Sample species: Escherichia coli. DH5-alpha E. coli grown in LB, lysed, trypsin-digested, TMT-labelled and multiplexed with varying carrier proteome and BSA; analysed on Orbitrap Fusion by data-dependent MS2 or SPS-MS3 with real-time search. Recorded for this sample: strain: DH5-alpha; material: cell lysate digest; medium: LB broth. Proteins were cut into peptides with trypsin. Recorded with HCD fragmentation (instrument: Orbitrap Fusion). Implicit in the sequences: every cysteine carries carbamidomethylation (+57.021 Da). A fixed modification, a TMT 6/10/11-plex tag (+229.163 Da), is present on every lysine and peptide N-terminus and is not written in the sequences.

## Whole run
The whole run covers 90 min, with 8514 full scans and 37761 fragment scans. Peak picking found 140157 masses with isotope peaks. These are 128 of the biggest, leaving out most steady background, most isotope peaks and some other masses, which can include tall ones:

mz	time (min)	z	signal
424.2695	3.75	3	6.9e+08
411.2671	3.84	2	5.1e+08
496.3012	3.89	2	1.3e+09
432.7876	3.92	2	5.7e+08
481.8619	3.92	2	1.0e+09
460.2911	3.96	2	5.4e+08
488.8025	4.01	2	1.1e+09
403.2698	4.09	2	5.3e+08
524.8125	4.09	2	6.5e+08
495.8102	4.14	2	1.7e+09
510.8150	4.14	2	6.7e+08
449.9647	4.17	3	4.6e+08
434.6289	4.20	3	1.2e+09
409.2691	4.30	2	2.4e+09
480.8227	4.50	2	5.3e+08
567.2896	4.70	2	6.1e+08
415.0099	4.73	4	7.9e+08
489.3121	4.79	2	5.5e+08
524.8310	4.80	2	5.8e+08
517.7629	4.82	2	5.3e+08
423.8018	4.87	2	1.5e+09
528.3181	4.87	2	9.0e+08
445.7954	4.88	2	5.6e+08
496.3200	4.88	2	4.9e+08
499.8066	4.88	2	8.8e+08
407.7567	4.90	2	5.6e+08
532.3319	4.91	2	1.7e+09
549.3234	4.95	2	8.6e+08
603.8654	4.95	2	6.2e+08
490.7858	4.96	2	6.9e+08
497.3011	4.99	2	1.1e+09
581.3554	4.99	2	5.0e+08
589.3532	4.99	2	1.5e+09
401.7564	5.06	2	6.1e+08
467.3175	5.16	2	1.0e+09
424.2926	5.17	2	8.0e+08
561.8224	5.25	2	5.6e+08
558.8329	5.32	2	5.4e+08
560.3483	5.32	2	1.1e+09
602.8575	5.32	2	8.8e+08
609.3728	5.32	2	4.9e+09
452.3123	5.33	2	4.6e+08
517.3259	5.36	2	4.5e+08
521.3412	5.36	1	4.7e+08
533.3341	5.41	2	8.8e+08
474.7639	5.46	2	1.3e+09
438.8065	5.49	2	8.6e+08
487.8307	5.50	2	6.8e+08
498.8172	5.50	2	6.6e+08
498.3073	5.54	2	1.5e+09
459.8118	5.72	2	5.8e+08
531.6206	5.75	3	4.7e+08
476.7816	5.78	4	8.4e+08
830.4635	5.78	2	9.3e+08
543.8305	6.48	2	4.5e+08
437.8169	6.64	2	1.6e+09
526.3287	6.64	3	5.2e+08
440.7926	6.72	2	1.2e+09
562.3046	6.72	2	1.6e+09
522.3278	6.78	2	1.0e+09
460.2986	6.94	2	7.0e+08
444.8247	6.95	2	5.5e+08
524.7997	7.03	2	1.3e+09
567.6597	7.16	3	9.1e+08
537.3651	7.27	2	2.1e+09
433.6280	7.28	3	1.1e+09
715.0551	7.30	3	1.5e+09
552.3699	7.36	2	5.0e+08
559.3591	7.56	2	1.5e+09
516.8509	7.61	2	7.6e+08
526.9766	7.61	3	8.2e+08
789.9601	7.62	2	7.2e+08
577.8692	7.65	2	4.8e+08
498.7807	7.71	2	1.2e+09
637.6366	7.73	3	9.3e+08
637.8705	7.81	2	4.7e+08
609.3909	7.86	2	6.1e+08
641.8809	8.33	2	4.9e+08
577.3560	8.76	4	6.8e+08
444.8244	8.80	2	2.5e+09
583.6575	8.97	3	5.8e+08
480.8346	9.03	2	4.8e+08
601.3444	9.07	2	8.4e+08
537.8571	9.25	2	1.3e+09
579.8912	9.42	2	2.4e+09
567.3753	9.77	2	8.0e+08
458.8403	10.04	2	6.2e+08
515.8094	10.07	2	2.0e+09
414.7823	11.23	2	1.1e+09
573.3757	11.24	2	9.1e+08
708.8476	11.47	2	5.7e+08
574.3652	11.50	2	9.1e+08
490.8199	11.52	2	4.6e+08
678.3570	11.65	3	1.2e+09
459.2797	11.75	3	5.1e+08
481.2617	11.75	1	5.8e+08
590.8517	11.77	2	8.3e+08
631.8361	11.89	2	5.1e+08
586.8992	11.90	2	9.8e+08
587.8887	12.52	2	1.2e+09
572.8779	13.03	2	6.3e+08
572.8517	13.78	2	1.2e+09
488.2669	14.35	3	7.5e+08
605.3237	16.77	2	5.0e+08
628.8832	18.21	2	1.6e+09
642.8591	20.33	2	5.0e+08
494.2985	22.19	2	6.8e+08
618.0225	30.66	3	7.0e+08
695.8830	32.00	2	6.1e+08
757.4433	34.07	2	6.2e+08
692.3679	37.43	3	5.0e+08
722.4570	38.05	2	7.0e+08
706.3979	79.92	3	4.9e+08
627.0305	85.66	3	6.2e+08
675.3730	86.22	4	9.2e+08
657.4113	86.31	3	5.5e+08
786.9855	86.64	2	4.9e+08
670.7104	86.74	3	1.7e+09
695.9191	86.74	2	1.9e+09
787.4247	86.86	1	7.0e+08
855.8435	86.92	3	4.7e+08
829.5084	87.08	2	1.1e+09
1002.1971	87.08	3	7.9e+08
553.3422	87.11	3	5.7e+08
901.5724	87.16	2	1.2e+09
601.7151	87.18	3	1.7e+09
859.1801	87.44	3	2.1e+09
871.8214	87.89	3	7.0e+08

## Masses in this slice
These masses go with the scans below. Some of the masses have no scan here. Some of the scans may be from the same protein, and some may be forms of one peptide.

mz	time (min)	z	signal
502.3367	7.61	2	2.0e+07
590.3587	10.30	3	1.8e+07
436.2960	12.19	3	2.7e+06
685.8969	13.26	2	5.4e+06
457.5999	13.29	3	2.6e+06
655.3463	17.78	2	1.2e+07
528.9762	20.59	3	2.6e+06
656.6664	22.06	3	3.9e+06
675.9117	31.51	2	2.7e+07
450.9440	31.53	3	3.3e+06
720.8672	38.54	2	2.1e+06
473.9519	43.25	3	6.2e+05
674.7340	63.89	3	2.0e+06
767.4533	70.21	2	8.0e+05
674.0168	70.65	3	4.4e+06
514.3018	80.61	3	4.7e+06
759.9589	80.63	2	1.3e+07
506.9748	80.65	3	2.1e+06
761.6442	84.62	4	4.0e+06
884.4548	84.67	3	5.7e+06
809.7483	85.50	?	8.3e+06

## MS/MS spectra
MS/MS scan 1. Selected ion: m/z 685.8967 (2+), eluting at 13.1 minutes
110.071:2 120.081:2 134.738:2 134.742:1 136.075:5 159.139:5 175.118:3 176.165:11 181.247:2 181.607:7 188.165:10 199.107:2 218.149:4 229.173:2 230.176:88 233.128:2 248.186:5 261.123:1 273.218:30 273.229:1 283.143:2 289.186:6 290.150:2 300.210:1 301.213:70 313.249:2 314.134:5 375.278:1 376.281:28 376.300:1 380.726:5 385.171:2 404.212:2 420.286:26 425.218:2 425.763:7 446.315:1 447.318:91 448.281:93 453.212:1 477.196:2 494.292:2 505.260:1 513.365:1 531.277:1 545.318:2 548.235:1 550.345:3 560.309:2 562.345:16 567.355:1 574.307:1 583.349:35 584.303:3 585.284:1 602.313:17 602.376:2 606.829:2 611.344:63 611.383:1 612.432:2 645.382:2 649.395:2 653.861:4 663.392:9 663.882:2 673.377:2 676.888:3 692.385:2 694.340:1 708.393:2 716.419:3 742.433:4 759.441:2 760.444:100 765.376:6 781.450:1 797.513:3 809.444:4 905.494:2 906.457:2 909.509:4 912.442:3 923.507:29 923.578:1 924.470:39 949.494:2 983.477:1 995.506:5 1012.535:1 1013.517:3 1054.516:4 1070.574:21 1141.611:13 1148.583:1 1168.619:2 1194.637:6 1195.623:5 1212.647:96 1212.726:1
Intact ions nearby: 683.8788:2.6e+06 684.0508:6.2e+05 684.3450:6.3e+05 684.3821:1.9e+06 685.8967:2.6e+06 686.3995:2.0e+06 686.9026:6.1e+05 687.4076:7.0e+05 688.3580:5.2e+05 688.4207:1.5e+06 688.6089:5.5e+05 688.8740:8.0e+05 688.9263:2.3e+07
Best candidate: AFYPTDAK (confidence 0.99)
Source protein: Pyruvate dehydrogenase [ubiquinone] (poxB, P07003)
Annotation:
376.28,y1
447.32,y2
562.35,y3
663.39,y4
760.44,y5
380.73,y5++
923.51,y6
1070.57,y7
301.21,b1
448.28,b2
611.34,b3
708.39,b4
809.44,b5
924.47,b6
995.51,b7
545.32,y3-NH3
645.38,y4-H2O
742.43,y5-H2O
905.49,y6-H2O
906.46,b6-H2O
273.22,a1
420.29,a2
583.35,a3
781.45,a5
676.89,precursor-H2O++
199.11,int(PT)
233.13,int(YP-CO)
261.12,int(YP)
314.13,int(PTD)
385.17,int(PTDA)
120.08,imm(F)
136.08,imm(Y)

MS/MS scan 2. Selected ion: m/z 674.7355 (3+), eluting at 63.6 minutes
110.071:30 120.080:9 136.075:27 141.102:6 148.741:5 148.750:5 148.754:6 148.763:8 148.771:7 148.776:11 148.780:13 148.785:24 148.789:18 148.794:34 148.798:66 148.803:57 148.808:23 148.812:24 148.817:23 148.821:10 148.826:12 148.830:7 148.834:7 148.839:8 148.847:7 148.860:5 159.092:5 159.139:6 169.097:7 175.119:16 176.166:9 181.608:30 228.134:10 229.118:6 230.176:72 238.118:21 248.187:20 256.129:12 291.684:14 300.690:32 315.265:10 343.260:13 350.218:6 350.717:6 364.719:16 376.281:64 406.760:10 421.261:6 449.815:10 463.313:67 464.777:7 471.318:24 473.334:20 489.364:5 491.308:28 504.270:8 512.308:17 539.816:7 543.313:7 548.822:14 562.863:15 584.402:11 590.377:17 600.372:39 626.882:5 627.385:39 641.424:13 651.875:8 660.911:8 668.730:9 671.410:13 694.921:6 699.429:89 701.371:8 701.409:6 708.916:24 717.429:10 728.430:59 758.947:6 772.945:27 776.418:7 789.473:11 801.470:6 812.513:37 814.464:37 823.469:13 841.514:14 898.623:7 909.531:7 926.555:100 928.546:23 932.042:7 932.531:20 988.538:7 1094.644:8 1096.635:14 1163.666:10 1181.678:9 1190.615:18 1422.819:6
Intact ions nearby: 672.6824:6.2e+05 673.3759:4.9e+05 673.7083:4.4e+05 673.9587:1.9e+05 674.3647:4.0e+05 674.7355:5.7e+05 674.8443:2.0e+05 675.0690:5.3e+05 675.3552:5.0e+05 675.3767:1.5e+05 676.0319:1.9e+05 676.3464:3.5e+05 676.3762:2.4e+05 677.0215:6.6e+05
Best candidate: IQIDINPASIGAHSK (confidence 0.99)
Source protein: Pyruvate dehydrogenase [ubiquinone] (poxB, P07003)
Annotation:
376.28,y1
463.31,y2
600.37,y3
300.69,y3++
671.41,y4
728.43,y5
364.72,y5++
841.51,y6
421.26,y6++
928.55,y7
464.78,y7++
1096.64,y9
548.82,y9++
343.26,b1
471.32,b2
584.40,b3
699.43,b4
812.51,b5
926.56,b6
1094.64,b8
1181.68,b9
1422.82,b12
291.68,y3-H2O++
539.82,y9-H2O++
909.53,b6-NH3
1163.67,b9-H2O
315.27,a1
668.73,precursor-H2O+++
141.10,int(PA-CO)
169.10,int(PA)
228.13,int(IN)
229.12,int(ID)
238.12,int(PAS-H2O)
256.13,int(PAS)
110.07,imm(H)

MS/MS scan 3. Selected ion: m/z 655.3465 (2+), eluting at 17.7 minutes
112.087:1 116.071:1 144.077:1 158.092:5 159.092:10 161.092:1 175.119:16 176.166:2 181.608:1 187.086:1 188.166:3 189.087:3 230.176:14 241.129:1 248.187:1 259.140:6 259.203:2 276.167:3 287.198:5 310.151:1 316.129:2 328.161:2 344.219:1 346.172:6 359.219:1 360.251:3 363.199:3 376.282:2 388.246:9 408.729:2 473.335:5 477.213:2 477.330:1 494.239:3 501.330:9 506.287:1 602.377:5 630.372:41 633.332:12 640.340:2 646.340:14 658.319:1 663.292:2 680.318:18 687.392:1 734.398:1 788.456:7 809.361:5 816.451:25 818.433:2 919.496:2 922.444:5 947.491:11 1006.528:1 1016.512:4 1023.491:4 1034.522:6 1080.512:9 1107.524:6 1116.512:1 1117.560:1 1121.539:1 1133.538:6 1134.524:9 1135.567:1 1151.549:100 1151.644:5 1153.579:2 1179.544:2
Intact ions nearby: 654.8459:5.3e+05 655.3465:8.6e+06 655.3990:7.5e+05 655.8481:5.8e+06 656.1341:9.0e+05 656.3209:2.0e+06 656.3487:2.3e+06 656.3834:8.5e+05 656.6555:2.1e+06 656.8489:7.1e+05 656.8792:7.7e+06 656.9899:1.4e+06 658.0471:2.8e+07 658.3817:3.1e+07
Best candidate: GTIEWMSTR (confidence 0.99)
Source protein: Pyruvate dehydrogenase [ubiquinone] (poxB, P07003)
Annotation:
175.12,y1
276.17,y2
363.20,y3
494.24,y4
680.32,y5
809.36,y6
922.44,y7
1023.49,y8
501.33,b3
630.37,b4
816.45,b5
947.49,b6
1034.52,b7
1135.57,b8
158.09,y1-NH3
259.14,y2-NH3
346.17,y3-NH3
477.21,y4-NH3
663.29,y5-NH3
1016.51,b7-H2O
1117.56,b8-H2O
788.46,a5
919.50,a6
1006.53,a7
646.34,precursor-H2O++
161.09,int(ST-CO)
189.09,int(ST)
316.13,int(EW)
112.09,imm(R-NH3)
159.09,imm(W)

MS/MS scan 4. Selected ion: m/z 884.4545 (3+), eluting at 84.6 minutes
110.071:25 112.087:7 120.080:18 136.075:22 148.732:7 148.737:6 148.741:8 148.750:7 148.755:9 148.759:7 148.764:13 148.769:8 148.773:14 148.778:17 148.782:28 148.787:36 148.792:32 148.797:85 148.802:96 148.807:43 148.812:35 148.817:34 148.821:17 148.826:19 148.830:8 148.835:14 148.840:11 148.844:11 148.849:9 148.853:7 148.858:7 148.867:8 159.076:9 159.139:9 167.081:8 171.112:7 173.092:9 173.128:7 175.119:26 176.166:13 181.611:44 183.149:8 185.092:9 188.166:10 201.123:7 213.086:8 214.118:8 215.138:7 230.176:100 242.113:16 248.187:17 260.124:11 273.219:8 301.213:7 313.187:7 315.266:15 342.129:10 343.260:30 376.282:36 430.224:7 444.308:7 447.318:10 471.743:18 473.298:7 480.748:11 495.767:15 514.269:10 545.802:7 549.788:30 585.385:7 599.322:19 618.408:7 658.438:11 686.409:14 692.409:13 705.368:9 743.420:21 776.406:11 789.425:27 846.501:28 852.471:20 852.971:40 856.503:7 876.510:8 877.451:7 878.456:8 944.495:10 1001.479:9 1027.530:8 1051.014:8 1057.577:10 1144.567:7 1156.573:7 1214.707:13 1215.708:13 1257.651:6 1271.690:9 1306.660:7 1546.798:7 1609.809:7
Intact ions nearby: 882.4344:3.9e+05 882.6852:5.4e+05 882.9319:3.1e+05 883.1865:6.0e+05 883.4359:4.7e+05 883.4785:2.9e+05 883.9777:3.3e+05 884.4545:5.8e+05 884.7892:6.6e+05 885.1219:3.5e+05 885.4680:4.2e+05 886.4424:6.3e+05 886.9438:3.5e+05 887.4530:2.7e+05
Best candidate: IPSSEIGSGYFQETHPQELFR (confidence 0.80)
Source protein: Pyruvate dehydrogenase [ubiquinone] (poxB, P07003), if the peptide is right
Annotation:
175.12,y1
789.43,y6
1027.53,y8
514.27,y8++
1156.57,y9
743.42,b5
856.50,b6
1057.58,b9
110.07,imm(H)
112.09,imm(R-NH3)
120.08,imm(F)
136.08,imm(Y)

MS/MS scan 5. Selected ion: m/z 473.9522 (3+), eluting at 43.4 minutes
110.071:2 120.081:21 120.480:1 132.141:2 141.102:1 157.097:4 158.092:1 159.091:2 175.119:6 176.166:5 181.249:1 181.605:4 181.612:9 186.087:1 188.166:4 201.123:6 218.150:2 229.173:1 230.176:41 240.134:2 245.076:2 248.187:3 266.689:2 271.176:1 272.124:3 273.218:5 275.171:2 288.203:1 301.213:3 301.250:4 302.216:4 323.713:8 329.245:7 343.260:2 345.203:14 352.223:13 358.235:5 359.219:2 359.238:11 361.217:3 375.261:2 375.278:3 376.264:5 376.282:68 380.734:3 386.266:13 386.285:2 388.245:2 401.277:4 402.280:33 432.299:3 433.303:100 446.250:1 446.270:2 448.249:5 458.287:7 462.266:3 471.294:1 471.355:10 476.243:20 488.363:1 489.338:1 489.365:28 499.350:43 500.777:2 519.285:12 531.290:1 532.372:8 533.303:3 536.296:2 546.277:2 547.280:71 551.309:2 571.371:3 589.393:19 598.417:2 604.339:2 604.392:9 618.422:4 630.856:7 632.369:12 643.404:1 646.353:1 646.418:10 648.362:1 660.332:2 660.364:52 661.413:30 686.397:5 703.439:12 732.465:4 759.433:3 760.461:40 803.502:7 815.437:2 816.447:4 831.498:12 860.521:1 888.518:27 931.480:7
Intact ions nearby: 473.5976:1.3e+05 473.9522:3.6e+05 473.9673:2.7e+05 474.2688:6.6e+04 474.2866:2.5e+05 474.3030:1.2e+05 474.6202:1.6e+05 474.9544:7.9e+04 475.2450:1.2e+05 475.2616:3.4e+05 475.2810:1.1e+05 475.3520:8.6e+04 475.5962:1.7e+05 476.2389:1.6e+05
Best candidate: DMALVGDIK (confidence 0.99)
Source protein: Pyruvate dehydrogenase [ubiquinone] (poxB, P07003)
Annotation:
376.28,y1
489.37,y2
604.39,y3
661.41,y4
359.22,y8+++
345.20,b1
476.24,b2
547.28,b3
660.36,b4
759.43,b5
816.45,b6
931.48,b7
471.36,y2-H2O
643.40,y4-H2O
448.25,a2
519.29,a3
632.37,a4

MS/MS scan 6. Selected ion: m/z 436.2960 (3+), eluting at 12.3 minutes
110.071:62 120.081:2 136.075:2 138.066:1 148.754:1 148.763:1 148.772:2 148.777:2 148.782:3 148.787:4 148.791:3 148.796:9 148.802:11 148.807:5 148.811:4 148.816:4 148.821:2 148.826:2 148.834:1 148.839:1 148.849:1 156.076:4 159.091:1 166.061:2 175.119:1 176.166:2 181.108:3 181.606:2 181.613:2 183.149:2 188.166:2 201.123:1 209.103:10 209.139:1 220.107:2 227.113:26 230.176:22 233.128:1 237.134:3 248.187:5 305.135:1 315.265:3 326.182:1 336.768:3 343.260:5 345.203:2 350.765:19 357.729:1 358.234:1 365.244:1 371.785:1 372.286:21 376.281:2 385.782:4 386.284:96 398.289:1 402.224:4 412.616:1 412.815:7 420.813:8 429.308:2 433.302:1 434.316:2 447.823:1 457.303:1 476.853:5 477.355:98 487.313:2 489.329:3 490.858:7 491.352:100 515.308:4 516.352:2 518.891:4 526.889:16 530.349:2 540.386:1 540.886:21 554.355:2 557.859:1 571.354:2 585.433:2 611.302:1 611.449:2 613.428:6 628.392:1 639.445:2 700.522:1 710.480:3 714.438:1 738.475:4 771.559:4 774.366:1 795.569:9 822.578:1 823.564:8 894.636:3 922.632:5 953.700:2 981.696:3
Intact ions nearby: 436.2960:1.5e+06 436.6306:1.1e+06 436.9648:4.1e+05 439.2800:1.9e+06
Best candidate: IKAPIVHA (confidence 0.80)
Source protein: Pyruvate dehydrogenase [ubiquinone] (poxB, P07003), if the peptide is right
Annotation:
227.11,y2
326.18,y3
343.26,b1
700.52,b2
350.77,b2++
771.56,b3
386.28,b3++
981.70,b5
491.35,b5++
540.89,b6++
315.27,a1
953.70,a5
429.31,int(KA)
639.45,int(KAPI)
110.07,imm(H)

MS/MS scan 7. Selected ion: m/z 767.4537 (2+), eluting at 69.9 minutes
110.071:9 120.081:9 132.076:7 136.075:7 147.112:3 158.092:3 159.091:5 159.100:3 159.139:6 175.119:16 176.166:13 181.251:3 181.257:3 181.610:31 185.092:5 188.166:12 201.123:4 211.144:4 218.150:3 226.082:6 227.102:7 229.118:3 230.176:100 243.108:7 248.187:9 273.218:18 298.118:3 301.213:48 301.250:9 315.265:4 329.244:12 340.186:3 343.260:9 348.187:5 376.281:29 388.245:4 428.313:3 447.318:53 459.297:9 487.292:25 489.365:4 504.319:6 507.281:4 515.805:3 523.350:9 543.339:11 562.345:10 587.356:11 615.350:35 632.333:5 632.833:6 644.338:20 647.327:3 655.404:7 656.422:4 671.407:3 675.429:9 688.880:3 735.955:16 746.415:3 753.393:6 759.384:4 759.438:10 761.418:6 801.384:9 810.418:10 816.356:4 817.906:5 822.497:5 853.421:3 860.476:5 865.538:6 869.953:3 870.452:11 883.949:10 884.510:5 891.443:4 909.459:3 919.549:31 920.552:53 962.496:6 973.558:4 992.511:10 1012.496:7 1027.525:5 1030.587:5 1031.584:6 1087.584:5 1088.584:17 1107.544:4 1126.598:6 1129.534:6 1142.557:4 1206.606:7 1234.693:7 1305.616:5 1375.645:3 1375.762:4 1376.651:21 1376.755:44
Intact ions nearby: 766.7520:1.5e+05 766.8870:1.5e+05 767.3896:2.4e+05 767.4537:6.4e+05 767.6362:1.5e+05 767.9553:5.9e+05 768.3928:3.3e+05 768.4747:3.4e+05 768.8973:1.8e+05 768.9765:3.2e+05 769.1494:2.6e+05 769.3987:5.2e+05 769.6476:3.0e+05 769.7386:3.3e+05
Best candidate: AWQPFLDAK (confidence 0.99)
Source protein: Inorganic triphosphatase (ygiF, P30871)
Annotation:
376.28,y1
447.32,y2
562.35,y3
675.43,y4
822.50,y5
919.55,y6
301.21,b1
487.29,b2
615.35,b3
1087.58,b7
1030.59,y7-NH3
515.81,y7-NH3++
273.22,a1
459.30,a2
587.36,a3
120.08,imm(F)
159.09,imm(W)
1031.58,y7-NH3 isotope

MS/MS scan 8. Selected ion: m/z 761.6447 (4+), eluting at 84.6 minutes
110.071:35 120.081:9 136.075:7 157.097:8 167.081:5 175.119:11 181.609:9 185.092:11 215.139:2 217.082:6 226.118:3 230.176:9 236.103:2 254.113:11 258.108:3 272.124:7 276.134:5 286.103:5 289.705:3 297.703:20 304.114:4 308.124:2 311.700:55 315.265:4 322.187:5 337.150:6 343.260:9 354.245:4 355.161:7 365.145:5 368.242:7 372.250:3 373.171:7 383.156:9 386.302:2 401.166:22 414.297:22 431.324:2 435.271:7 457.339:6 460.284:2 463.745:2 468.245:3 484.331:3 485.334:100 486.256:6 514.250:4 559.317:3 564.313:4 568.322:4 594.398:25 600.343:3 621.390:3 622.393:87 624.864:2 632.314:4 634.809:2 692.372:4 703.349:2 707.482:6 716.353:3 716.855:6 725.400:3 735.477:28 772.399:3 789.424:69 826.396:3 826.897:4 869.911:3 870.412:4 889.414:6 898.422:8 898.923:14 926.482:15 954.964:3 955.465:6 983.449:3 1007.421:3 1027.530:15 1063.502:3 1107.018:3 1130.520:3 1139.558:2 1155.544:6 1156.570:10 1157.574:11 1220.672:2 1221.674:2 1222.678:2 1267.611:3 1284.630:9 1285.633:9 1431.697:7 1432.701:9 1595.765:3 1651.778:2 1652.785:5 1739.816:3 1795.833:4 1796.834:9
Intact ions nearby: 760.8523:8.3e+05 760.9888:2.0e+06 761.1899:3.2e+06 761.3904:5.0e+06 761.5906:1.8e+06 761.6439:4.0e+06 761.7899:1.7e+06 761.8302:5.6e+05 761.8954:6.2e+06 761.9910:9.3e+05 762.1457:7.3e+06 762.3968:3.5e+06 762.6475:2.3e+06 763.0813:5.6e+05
Best candidate: IAAHIPSSEIGSGYFQETHPQELFR (confidence 0.99)
Source protein: Pyruvate dehydrogenase [ubiquinone] (poxB, P07003)
Annotation:
175.12,y1
322.19,y2
435.27,y3
564.31,y4
692.37,y5
789.42,y6
926.48,y7
463.75,y7++
1027.53,y8
1156.57,y9
1284.63,y10
1431.70,y11
716.35,y11++
1651.78,y13
826.40,y13++
869.91,y14++
1795.83,y15
898.42,y15++
954.96,y16++
485.33,b3
622.39,b4
311.70,b4++
735.48,b5
368.24,b5++
460.28,b7++
568.32,b9++
624.86,b10++
725.40,b13++
772.40,y6-NH3
1139.56,y9-NH3
1267.61,y10-NH3
889.41,y15-H2O++
559.32,b9-H2O++
457.34,a3
157.10,int(PS-CO)
167.08,int(PS-H2O)
185.09,int(PS)
217.08,int(SE)
226.12,int(PQ)
254.11,int(PSS-H2O)
258.11,int(QE)
272.12,int(PSS)
276.13,int(FQ)
286.10,int(SSE-H2O)
304.11,int(SSE)
308.12,int(SGY)
337.15,int(PQE-H2O)
355.16,int(PQE)
365.15,int(GSGY)
401.17,int(PSSE)
468.25,int(PQEL)
514.25,int(PSSEI)
110.07,imm(H)
120.08,imm(F)
136.08,imm(Y)
826.90,y13++ isotope
870.41,y14++ isotope
898.92,y15++ isotope
955.47,y16++ isotope
1157.57,y9 isotope
1285.63,y10 isotope
1432.70,y11 isotope

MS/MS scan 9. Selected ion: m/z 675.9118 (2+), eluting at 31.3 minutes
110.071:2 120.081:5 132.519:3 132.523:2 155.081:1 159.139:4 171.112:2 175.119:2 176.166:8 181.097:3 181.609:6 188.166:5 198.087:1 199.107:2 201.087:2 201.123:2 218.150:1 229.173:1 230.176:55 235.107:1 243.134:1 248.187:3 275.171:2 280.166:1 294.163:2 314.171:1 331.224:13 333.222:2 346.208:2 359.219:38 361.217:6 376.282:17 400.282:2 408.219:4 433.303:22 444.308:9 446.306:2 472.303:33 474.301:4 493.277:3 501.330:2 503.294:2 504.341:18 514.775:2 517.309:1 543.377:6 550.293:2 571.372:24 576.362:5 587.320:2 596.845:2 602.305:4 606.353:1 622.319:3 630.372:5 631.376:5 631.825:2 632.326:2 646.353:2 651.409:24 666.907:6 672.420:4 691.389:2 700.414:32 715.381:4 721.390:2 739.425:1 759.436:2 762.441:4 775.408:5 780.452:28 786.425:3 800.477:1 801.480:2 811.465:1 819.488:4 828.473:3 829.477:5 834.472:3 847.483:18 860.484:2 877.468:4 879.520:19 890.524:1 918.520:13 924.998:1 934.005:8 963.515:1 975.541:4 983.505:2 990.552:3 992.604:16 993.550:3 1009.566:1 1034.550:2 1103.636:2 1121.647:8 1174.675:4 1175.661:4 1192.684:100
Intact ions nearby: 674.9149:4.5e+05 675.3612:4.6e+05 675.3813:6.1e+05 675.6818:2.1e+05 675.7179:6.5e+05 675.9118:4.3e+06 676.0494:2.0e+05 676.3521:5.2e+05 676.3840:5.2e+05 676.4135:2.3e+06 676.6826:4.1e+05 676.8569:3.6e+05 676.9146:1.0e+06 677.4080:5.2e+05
Best candidate: ELVEFAGK (confidence 0.99)
Source protein: Pyruvate dehydrogenase [ubiquinone] (poxB, P07003)
Annotation:
376.28,y1
433.30,y2
504.34,y3
651.41,y4
780.45,y5
879.52,y6
992.60,y7
359.22,b1
472.30,b2
571.37,b3
700.41,b4
847.48,b5
918.52,b6
975.54,b7
762.44,y5-H2O
829.48,b5-H2O
331.22,a1
444.31,a2
543.38,a3
672.42,a4
819.49,a5
890.52,a6
666.91,precursor-H2O++
120.08,imm(F)

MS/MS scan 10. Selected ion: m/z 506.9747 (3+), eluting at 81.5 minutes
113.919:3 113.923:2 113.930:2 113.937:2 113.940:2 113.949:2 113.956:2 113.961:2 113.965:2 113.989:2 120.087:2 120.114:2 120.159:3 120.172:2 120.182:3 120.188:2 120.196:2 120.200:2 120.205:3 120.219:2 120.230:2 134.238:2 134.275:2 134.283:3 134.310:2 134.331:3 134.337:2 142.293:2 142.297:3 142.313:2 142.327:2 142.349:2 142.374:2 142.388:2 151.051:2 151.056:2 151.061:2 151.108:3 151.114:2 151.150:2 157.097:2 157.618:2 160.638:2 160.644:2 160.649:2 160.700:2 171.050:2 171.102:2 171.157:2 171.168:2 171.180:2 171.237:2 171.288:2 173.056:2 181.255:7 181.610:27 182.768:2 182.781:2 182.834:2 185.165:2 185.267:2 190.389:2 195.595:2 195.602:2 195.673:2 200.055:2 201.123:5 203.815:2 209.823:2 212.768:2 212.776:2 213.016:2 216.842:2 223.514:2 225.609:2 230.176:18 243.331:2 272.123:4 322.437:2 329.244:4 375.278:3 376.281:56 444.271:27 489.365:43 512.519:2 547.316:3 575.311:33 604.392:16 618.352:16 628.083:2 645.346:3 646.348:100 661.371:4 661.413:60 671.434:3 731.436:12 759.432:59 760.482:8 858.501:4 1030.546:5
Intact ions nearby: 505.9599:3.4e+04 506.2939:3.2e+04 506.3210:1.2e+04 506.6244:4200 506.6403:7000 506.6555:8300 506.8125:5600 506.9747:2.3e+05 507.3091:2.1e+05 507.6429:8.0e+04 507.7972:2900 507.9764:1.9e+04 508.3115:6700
Relative to scan 5, the neutral mass is about 99.07 Da heavier. Shared peaks include scan 5's y1, y2, y3 and y4. Shifted by that mass: that scan's b1 to 444.27 (b2 here), b2 to 575.31 (b3 here), b3 to 646.35 (b4 here), b4 to 759.43 (b5 here), b5 to 858.50 (b6 here).
Best candidate: VDMALVGDIK (confidence 0.99)
Source protein: Pyruvate dehydrogenase [ubiquinone] (poxB, P07003)
Annotation:
376.28,y1
489.37,y2
604.39,y3
661.41,y4
760.48,y5
329.24,b1
444.27,b2
575.31,b3
646.35,b4
759.43,b5
858.50,b6
1030.55,b8
547.32,a3
618.35,a4
731.44,a5
157.10,int(VG)
173.06,int(GD)

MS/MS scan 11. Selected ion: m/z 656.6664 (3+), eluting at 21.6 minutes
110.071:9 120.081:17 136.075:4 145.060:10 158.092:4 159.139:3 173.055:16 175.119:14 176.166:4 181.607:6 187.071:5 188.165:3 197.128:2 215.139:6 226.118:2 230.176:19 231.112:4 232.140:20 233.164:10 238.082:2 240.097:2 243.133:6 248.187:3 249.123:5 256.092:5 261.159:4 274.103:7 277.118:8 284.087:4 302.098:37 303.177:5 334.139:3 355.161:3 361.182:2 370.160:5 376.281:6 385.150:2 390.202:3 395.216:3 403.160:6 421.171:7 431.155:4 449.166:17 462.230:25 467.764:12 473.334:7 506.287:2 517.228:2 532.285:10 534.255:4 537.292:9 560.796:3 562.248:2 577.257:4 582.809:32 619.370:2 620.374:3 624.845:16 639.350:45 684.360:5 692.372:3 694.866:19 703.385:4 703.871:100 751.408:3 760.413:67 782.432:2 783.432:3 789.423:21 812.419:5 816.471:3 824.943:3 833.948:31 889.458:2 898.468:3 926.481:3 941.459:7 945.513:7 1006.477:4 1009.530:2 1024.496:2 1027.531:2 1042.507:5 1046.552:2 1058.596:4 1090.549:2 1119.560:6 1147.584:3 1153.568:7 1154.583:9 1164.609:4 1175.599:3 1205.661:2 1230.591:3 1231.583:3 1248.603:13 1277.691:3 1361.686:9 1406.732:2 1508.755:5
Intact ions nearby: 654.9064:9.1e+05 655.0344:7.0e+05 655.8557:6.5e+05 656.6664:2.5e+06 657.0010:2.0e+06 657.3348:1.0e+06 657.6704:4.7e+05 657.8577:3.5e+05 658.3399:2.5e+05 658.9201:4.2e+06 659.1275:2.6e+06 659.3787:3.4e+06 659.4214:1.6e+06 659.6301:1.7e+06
Against scan 8, the neutral mass is about 1075.57 Da lighter. Recurring here: scan 8's y1, y5, y6, y7 and y8.
Best candidate: SGYFQETHPQELFR (confidence 0.90)
Source protein: Pyruvate dehydrogenase [ubiquinone] (poxB, P07003)
Annotation:
175.12,y1
692.37,y5
789.42,y6
395.22,y6++
926.48,y7
1027.53,y8
537.29,b3
684.36,b4
812.42,b5
941.46,b6
1042.51,b7
158.09,y1-NH3
1009.53,y8-H2O
1024.50,b7-H2O
110.07,imm(H)
120.08,imm(F)
136.08,imm(Y)

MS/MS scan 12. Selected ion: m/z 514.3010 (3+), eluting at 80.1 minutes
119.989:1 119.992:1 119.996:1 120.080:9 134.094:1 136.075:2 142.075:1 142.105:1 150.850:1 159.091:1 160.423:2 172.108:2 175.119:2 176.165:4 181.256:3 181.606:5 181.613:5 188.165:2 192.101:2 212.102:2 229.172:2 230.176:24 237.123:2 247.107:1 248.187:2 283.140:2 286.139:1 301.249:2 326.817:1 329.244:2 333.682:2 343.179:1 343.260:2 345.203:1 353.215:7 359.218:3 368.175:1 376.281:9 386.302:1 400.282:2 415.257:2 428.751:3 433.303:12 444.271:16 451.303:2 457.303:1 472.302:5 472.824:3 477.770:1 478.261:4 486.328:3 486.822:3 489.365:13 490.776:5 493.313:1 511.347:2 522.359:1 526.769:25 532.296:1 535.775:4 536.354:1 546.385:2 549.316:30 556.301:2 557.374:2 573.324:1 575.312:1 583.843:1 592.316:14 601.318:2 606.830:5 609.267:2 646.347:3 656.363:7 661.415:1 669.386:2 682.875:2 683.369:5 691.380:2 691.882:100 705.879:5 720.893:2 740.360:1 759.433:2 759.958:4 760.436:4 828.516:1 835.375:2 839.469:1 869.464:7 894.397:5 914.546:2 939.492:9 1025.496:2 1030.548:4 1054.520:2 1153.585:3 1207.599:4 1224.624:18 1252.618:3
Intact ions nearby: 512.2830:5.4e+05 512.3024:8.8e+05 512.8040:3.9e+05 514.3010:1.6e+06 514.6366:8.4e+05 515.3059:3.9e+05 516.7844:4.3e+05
Relative to scan 10, this peptide measures about 21.98 Da heavier. Shared peaks include that scan's b1, b2, b3, b4, b5, y1 and y2.
Best candidate: VDMALVGDIK plus a sodium ion in place of a proton (+21.982 Da), site not determined (confidence 0.90)
Source protein: Pyruvate dehydrogenase [ubiquinone] (poxB, P07003)
Annotation:
376.28,y1
489.37,y2
549.32,y8++
606.83,y9++
329.24,b1
444.27,b2
575.31,b3
646.35,b4
759.43,b5
333.68,y4-NH3++
301.25,a1

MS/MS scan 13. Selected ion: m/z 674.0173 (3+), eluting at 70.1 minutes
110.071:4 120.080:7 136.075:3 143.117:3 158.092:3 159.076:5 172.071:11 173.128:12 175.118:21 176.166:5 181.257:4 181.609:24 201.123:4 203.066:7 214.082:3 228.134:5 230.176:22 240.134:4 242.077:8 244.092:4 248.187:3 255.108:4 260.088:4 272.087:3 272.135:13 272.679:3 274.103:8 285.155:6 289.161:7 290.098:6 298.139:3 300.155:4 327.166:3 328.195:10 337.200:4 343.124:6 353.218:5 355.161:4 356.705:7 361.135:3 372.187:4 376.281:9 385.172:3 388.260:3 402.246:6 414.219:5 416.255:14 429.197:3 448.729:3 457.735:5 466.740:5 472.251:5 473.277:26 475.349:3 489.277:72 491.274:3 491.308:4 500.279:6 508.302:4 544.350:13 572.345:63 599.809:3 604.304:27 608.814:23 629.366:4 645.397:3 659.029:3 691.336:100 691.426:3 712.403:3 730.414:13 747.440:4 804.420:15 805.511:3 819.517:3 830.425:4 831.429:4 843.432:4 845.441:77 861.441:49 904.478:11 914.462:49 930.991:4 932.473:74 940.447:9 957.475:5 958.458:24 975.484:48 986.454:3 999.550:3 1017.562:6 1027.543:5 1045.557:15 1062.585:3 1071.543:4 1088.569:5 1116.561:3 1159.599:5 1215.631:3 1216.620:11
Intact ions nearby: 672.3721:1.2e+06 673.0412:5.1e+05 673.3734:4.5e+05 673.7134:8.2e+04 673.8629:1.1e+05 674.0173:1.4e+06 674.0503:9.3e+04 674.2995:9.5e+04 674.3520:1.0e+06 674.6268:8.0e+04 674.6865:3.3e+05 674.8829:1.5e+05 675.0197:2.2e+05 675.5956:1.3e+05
Best candidate: WGVTGDSLNGLSDSLNR (confidence 0.99)
Source protein: Pyruvate dehydrogenase [ubiquinone] (poxB, P07003)
Annotation:
175.12,y1
289.16,y2
402.25,y3
489.28,y4
604.30,y5
691.34,y6
804.42,y7
861.44,y8
975.48,y9
1088.57,y10
416.26,b1
473.28,b2
572.35,b3
730.41,b5
845.44,b6
932.47,b7
1045.56,b8
1159.60,b9
1216.62,b10
158.09,y1-NH3
272.14,y2-NH3
472.25,y4-NH3
843.43,y8-H2O
957.48,y9-H2O
958.46,y9-NH3
1071.54,y10-NH3
712.40,b5-H2O
914.46,b7-H2O
1027.54,b8-H2O
388.26,a1
544.35,a3
904.48,a7
1017.56,a8
159.08,int(TG)
172.07,int(NG)
173.13,int(VT-CO)
201.12,int(VT)
203.07,int(DS)
228.13,int(LN)
242.08,int(GDS-H2O)
260.09,int(GDS)
272.09,int(SDS-H2O)
274.10,int(TGD)
285.16,int(LNG)
290.10,int(SDS)
361.14,int(TGDS)
372.19,int(SLNG)

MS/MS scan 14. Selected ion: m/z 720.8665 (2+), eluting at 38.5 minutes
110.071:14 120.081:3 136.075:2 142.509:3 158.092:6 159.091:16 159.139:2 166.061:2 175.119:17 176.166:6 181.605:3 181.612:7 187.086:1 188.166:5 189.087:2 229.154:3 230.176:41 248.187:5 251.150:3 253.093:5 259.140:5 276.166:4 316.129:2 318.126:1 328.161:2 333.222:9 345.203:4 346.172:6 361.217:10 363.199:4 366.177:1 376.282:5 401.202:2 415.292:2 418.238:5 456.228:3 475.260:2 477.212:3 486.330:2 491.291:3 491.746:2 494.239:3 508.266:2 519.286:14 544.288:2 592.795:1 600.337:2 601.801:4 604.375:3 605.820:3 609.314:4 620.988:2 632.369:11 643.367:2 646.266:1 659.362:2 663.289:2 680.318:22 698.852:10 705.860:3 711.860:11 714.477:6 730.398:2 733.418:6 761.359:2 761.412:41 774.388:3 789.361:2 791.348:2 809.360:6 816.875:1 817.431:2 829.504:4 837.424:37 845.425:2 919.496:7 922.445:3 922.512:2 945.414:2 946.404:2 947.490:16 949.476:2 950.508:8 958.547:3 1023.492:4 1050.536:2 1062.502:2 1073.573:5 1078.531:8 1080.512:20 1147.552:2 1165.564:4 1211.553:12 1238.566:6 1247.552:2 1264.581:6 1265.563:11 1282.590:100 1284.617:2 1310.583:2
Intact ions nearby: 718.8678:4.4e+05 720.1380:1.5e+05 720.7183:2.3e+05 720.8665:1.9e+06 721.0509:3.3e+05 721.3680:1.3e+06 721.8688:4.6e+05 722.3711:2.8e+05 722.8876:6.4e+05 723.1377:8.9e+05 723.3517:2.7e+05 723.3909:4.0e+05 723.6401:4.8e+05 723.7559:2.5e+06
Against scan 3, this peptide measures about 131.04 Da heavier. Shared peaks include scan 3's y1, y2, y3, y4, y5, y6, y7 and y8. Moved by the same mass: that scan's b3 to 632.37 (b4 here), b4 to 761.41 (b5 here), b5 to 947.49 (b6 here), b6 to 1078.53 (b7 here), b7 to 1165.56 (b8 here).
Best candidate: MGTIEWMSTR (confidence 0.99)
Source protein: Pyruvate dehydrogenase [ubiquinone] (poxB, P07003)
Annotation:
175.12,y1
276.17,y2
363.20,y3
494.24,y4
680.32,y5
809.36,y6
922.45,y7
1023.49,y8
1080.51,y9
418.24,b2
519.29,b3
632.37,b4
761.41,b5
947.49,b6
1078.53,b7
1165.56,b8
158.09,y1-NH3
259.14,y2-NH3
346.17,y3-NH3
477.21,y4-NH3
663.29,y5-NH3
791.35,y6-H2O
1062.50,y9-H2O
1147.55,b8-H2O
491.29,a3
919.50,a6
1050.54,a7
711.86,precursor-H2O++
401.20,int(GTIE)
159.09,imm(W)

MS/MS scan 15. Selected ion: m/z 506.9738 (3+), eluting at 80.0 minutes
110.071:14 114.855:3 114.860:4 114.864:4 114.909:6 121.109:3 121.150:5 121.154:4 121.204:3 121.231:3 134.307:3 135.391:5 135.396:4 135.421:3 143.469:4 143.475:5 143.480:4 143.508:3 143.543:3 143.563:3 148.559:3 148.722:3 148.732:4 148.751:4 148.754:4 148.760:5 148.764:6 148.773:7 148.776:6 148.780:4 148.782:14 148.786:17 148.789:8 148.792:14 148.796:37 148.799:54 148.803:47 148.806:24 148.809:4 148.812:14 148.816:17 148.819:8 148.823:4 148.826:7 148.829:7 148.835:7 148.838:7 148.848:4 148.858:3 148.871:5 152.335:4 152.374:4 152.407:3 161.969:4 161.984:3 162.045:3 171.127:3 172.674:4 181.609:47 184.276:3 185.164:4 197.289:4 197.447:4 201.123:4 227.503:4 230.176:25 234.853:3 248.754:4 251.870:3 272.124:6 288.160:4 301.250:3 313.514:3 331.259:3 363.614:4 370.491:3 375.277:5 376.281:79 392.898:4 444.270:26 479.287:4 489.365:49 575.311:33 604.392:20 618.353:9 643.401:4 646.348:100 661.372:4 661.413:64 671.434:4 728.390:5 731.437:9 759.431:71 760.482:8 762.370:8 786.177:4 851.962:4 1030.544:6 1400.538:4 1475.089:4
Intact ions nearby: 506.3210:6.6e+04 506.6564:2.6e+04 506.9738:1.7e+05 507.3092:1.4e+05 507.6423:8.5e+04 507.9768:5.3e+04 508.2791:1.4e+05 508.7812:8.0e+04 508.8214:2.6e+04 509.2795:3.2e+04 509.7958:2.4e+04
The same precursor as scan 10, but 2 min earlier. Recurring here: that scan's b4, b5, b8, y1, y2, y3, y4 and y5.
Best candidate: VDMALVGDIK (confidence 0.99)
Source protein: Pyruvate dehydrogenase [ubiquinone] (poxB, P07003)
Annotation:
376.28,y1
489.37,y2
604.39,y3
661.41,y4
760.48,y5
444.27,b2
575.31,b3
646.35,b4
759.43,b5
1030.54,b8
643.40,y4-H2O
301.25,a1
618.35,a4
731.44,a5

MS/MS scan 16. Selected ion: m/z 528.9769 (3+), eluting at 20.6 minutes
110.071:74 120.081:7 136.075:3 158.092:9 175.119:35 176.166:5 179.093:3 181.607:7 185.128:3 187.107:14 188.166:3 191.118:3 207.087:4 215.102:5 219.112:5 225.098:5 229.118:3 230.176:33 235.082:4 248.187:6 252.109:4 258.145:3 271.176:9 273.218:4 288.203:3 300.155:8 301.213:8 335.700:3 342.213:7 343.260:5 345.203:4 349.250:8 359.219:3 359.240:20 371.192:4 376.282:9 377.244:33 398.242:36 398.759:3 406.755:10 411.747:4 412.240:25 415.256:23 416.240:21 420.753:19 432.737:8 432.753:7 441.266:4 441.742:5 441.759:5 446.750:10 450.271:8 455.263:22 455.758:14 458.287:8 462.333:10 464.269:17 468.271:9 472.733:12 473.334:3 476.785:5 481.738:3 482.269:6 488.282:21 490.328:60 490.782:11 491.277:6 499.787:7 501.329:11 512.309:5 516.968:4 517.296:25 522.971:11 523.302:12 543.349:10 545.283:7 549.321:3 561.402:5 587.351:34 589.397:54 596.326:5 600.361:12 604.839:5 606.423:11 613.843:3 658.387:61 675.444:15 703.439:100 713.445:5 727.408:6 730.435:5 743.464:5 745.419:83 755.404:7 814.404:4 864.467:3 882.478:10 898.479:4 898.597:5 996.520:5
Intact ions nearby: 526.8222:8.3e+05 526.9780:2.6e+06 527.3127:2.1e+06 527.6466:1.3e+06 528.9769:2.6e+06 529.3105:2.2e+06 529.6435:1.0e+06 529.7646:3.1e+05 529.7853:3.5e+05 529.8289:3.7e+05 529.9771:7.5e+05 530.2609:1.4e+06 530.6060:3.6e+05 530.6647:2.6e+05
Best candidate: FIVNHSAVEALR (confidence 0.99)
Source protein: Inorganic triphosphatase (ygiF, P30871)
Annotation:
175.12,y1
288.20,y2
359.24,y3
488.28,y4
587.35,y5
658.39,y6
745.42,y7
882.48,y8
441.74,y8++
996.52,y9
604.84,y11++
377.24,b1
490.33,b2
589.40,b3
703.44,b4
420.75,b5++
464.27,b6++
499.79,b7++
549.32,b8++
613.84,b9++
158.09,y1-NH3
271.18,y2-NH3
342.21,y3-NH3
727.41,y7-H2O
864.47,y8-H2O
432.74,y8-H2O++
596.33,y11-NH3++
411.75,b5-H2O++
412.24,b5-NH3++
455.26,b6-H2O++
455.76,b6-NH3++
490.78,b7-H2O++
491.28,b7-NH3++
349.25,a1
462.33,a2
561.40,a3
522.97,precursor-H2O+++
523.30,precursor-NH3+++
185.13,int(AL)
207.09,int(HS-H2O)
225.10,int(HS)
229.12,int(VE)
252.11,int(NH)
258.15,int(SAV)
300.16,int(AVE)
371.19,int(AVEA)
110.07,imm(H)
120.08,imm(F)

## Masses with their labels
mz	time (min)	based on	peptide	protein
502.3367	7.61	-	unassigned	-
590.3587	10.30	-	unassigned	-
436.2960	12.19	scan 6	IKAPIVHA (uncertain)	poxB, if the peptide is right
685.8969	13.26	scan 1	AFYPTDAK	poxB
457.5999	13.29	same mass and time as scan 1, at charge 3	AFYPTDAK	poxB
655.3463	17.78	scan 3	GTIEWMSTR	poxB
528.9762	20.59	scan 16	FIVNHSAVEALR	ygiF
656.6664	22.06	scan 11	SGYFQETHPQELFR	poxB
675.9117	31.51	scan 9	ELVEFAGK	poxB
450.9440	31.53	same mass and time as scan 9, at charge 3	ELVEFAGK	poxB
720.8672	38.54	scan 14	MGTIEWMSTR	poxB
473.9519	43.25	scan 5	DMALVGDIK	poxB
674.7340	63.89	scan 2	IQIDINPASIGAHSK	poxB
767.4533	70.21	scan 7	AWQPFLDAK	ygiF
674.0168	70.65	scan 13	WGVTGDSLNGLSDSLNR	poxB
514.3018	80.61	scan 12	VDMALVGDIK with a sodium ion in place of a proton (+21.982 Da) (unlocalised)	poxB
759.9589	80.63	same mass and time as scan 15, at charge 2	VDMALVGDIK	poxB
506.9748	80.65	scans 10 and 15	VDMALVGDIK	poxB
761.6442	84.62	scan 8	IAAHIPSSEIGSGYFQETHPQELFR	poxB
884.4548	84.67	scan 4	IPSSEIGSGYFQETHPQELFR (uncertain)	poxB, if the peptide is right
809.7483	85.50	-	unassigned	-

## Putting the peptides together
- Scans 1, 2, 3, 5, 8, 9, 10, 11, 12, 13, 14 and 15: 10 peptides of Pyruvate dehydrogenase [ubiquinone] (poxB, P07003). These scans cover residues 22-48, 98-122, 218-225, 280-287 and 289-313 of its 572 residues. Scans 4 and 6 may belong here too.
- Scans 7 and 16: 2 peptides of Inorganic triphosphatase (ygiF, P30871). These scans cover residues 9-20 and 321-329 of its 433 residues.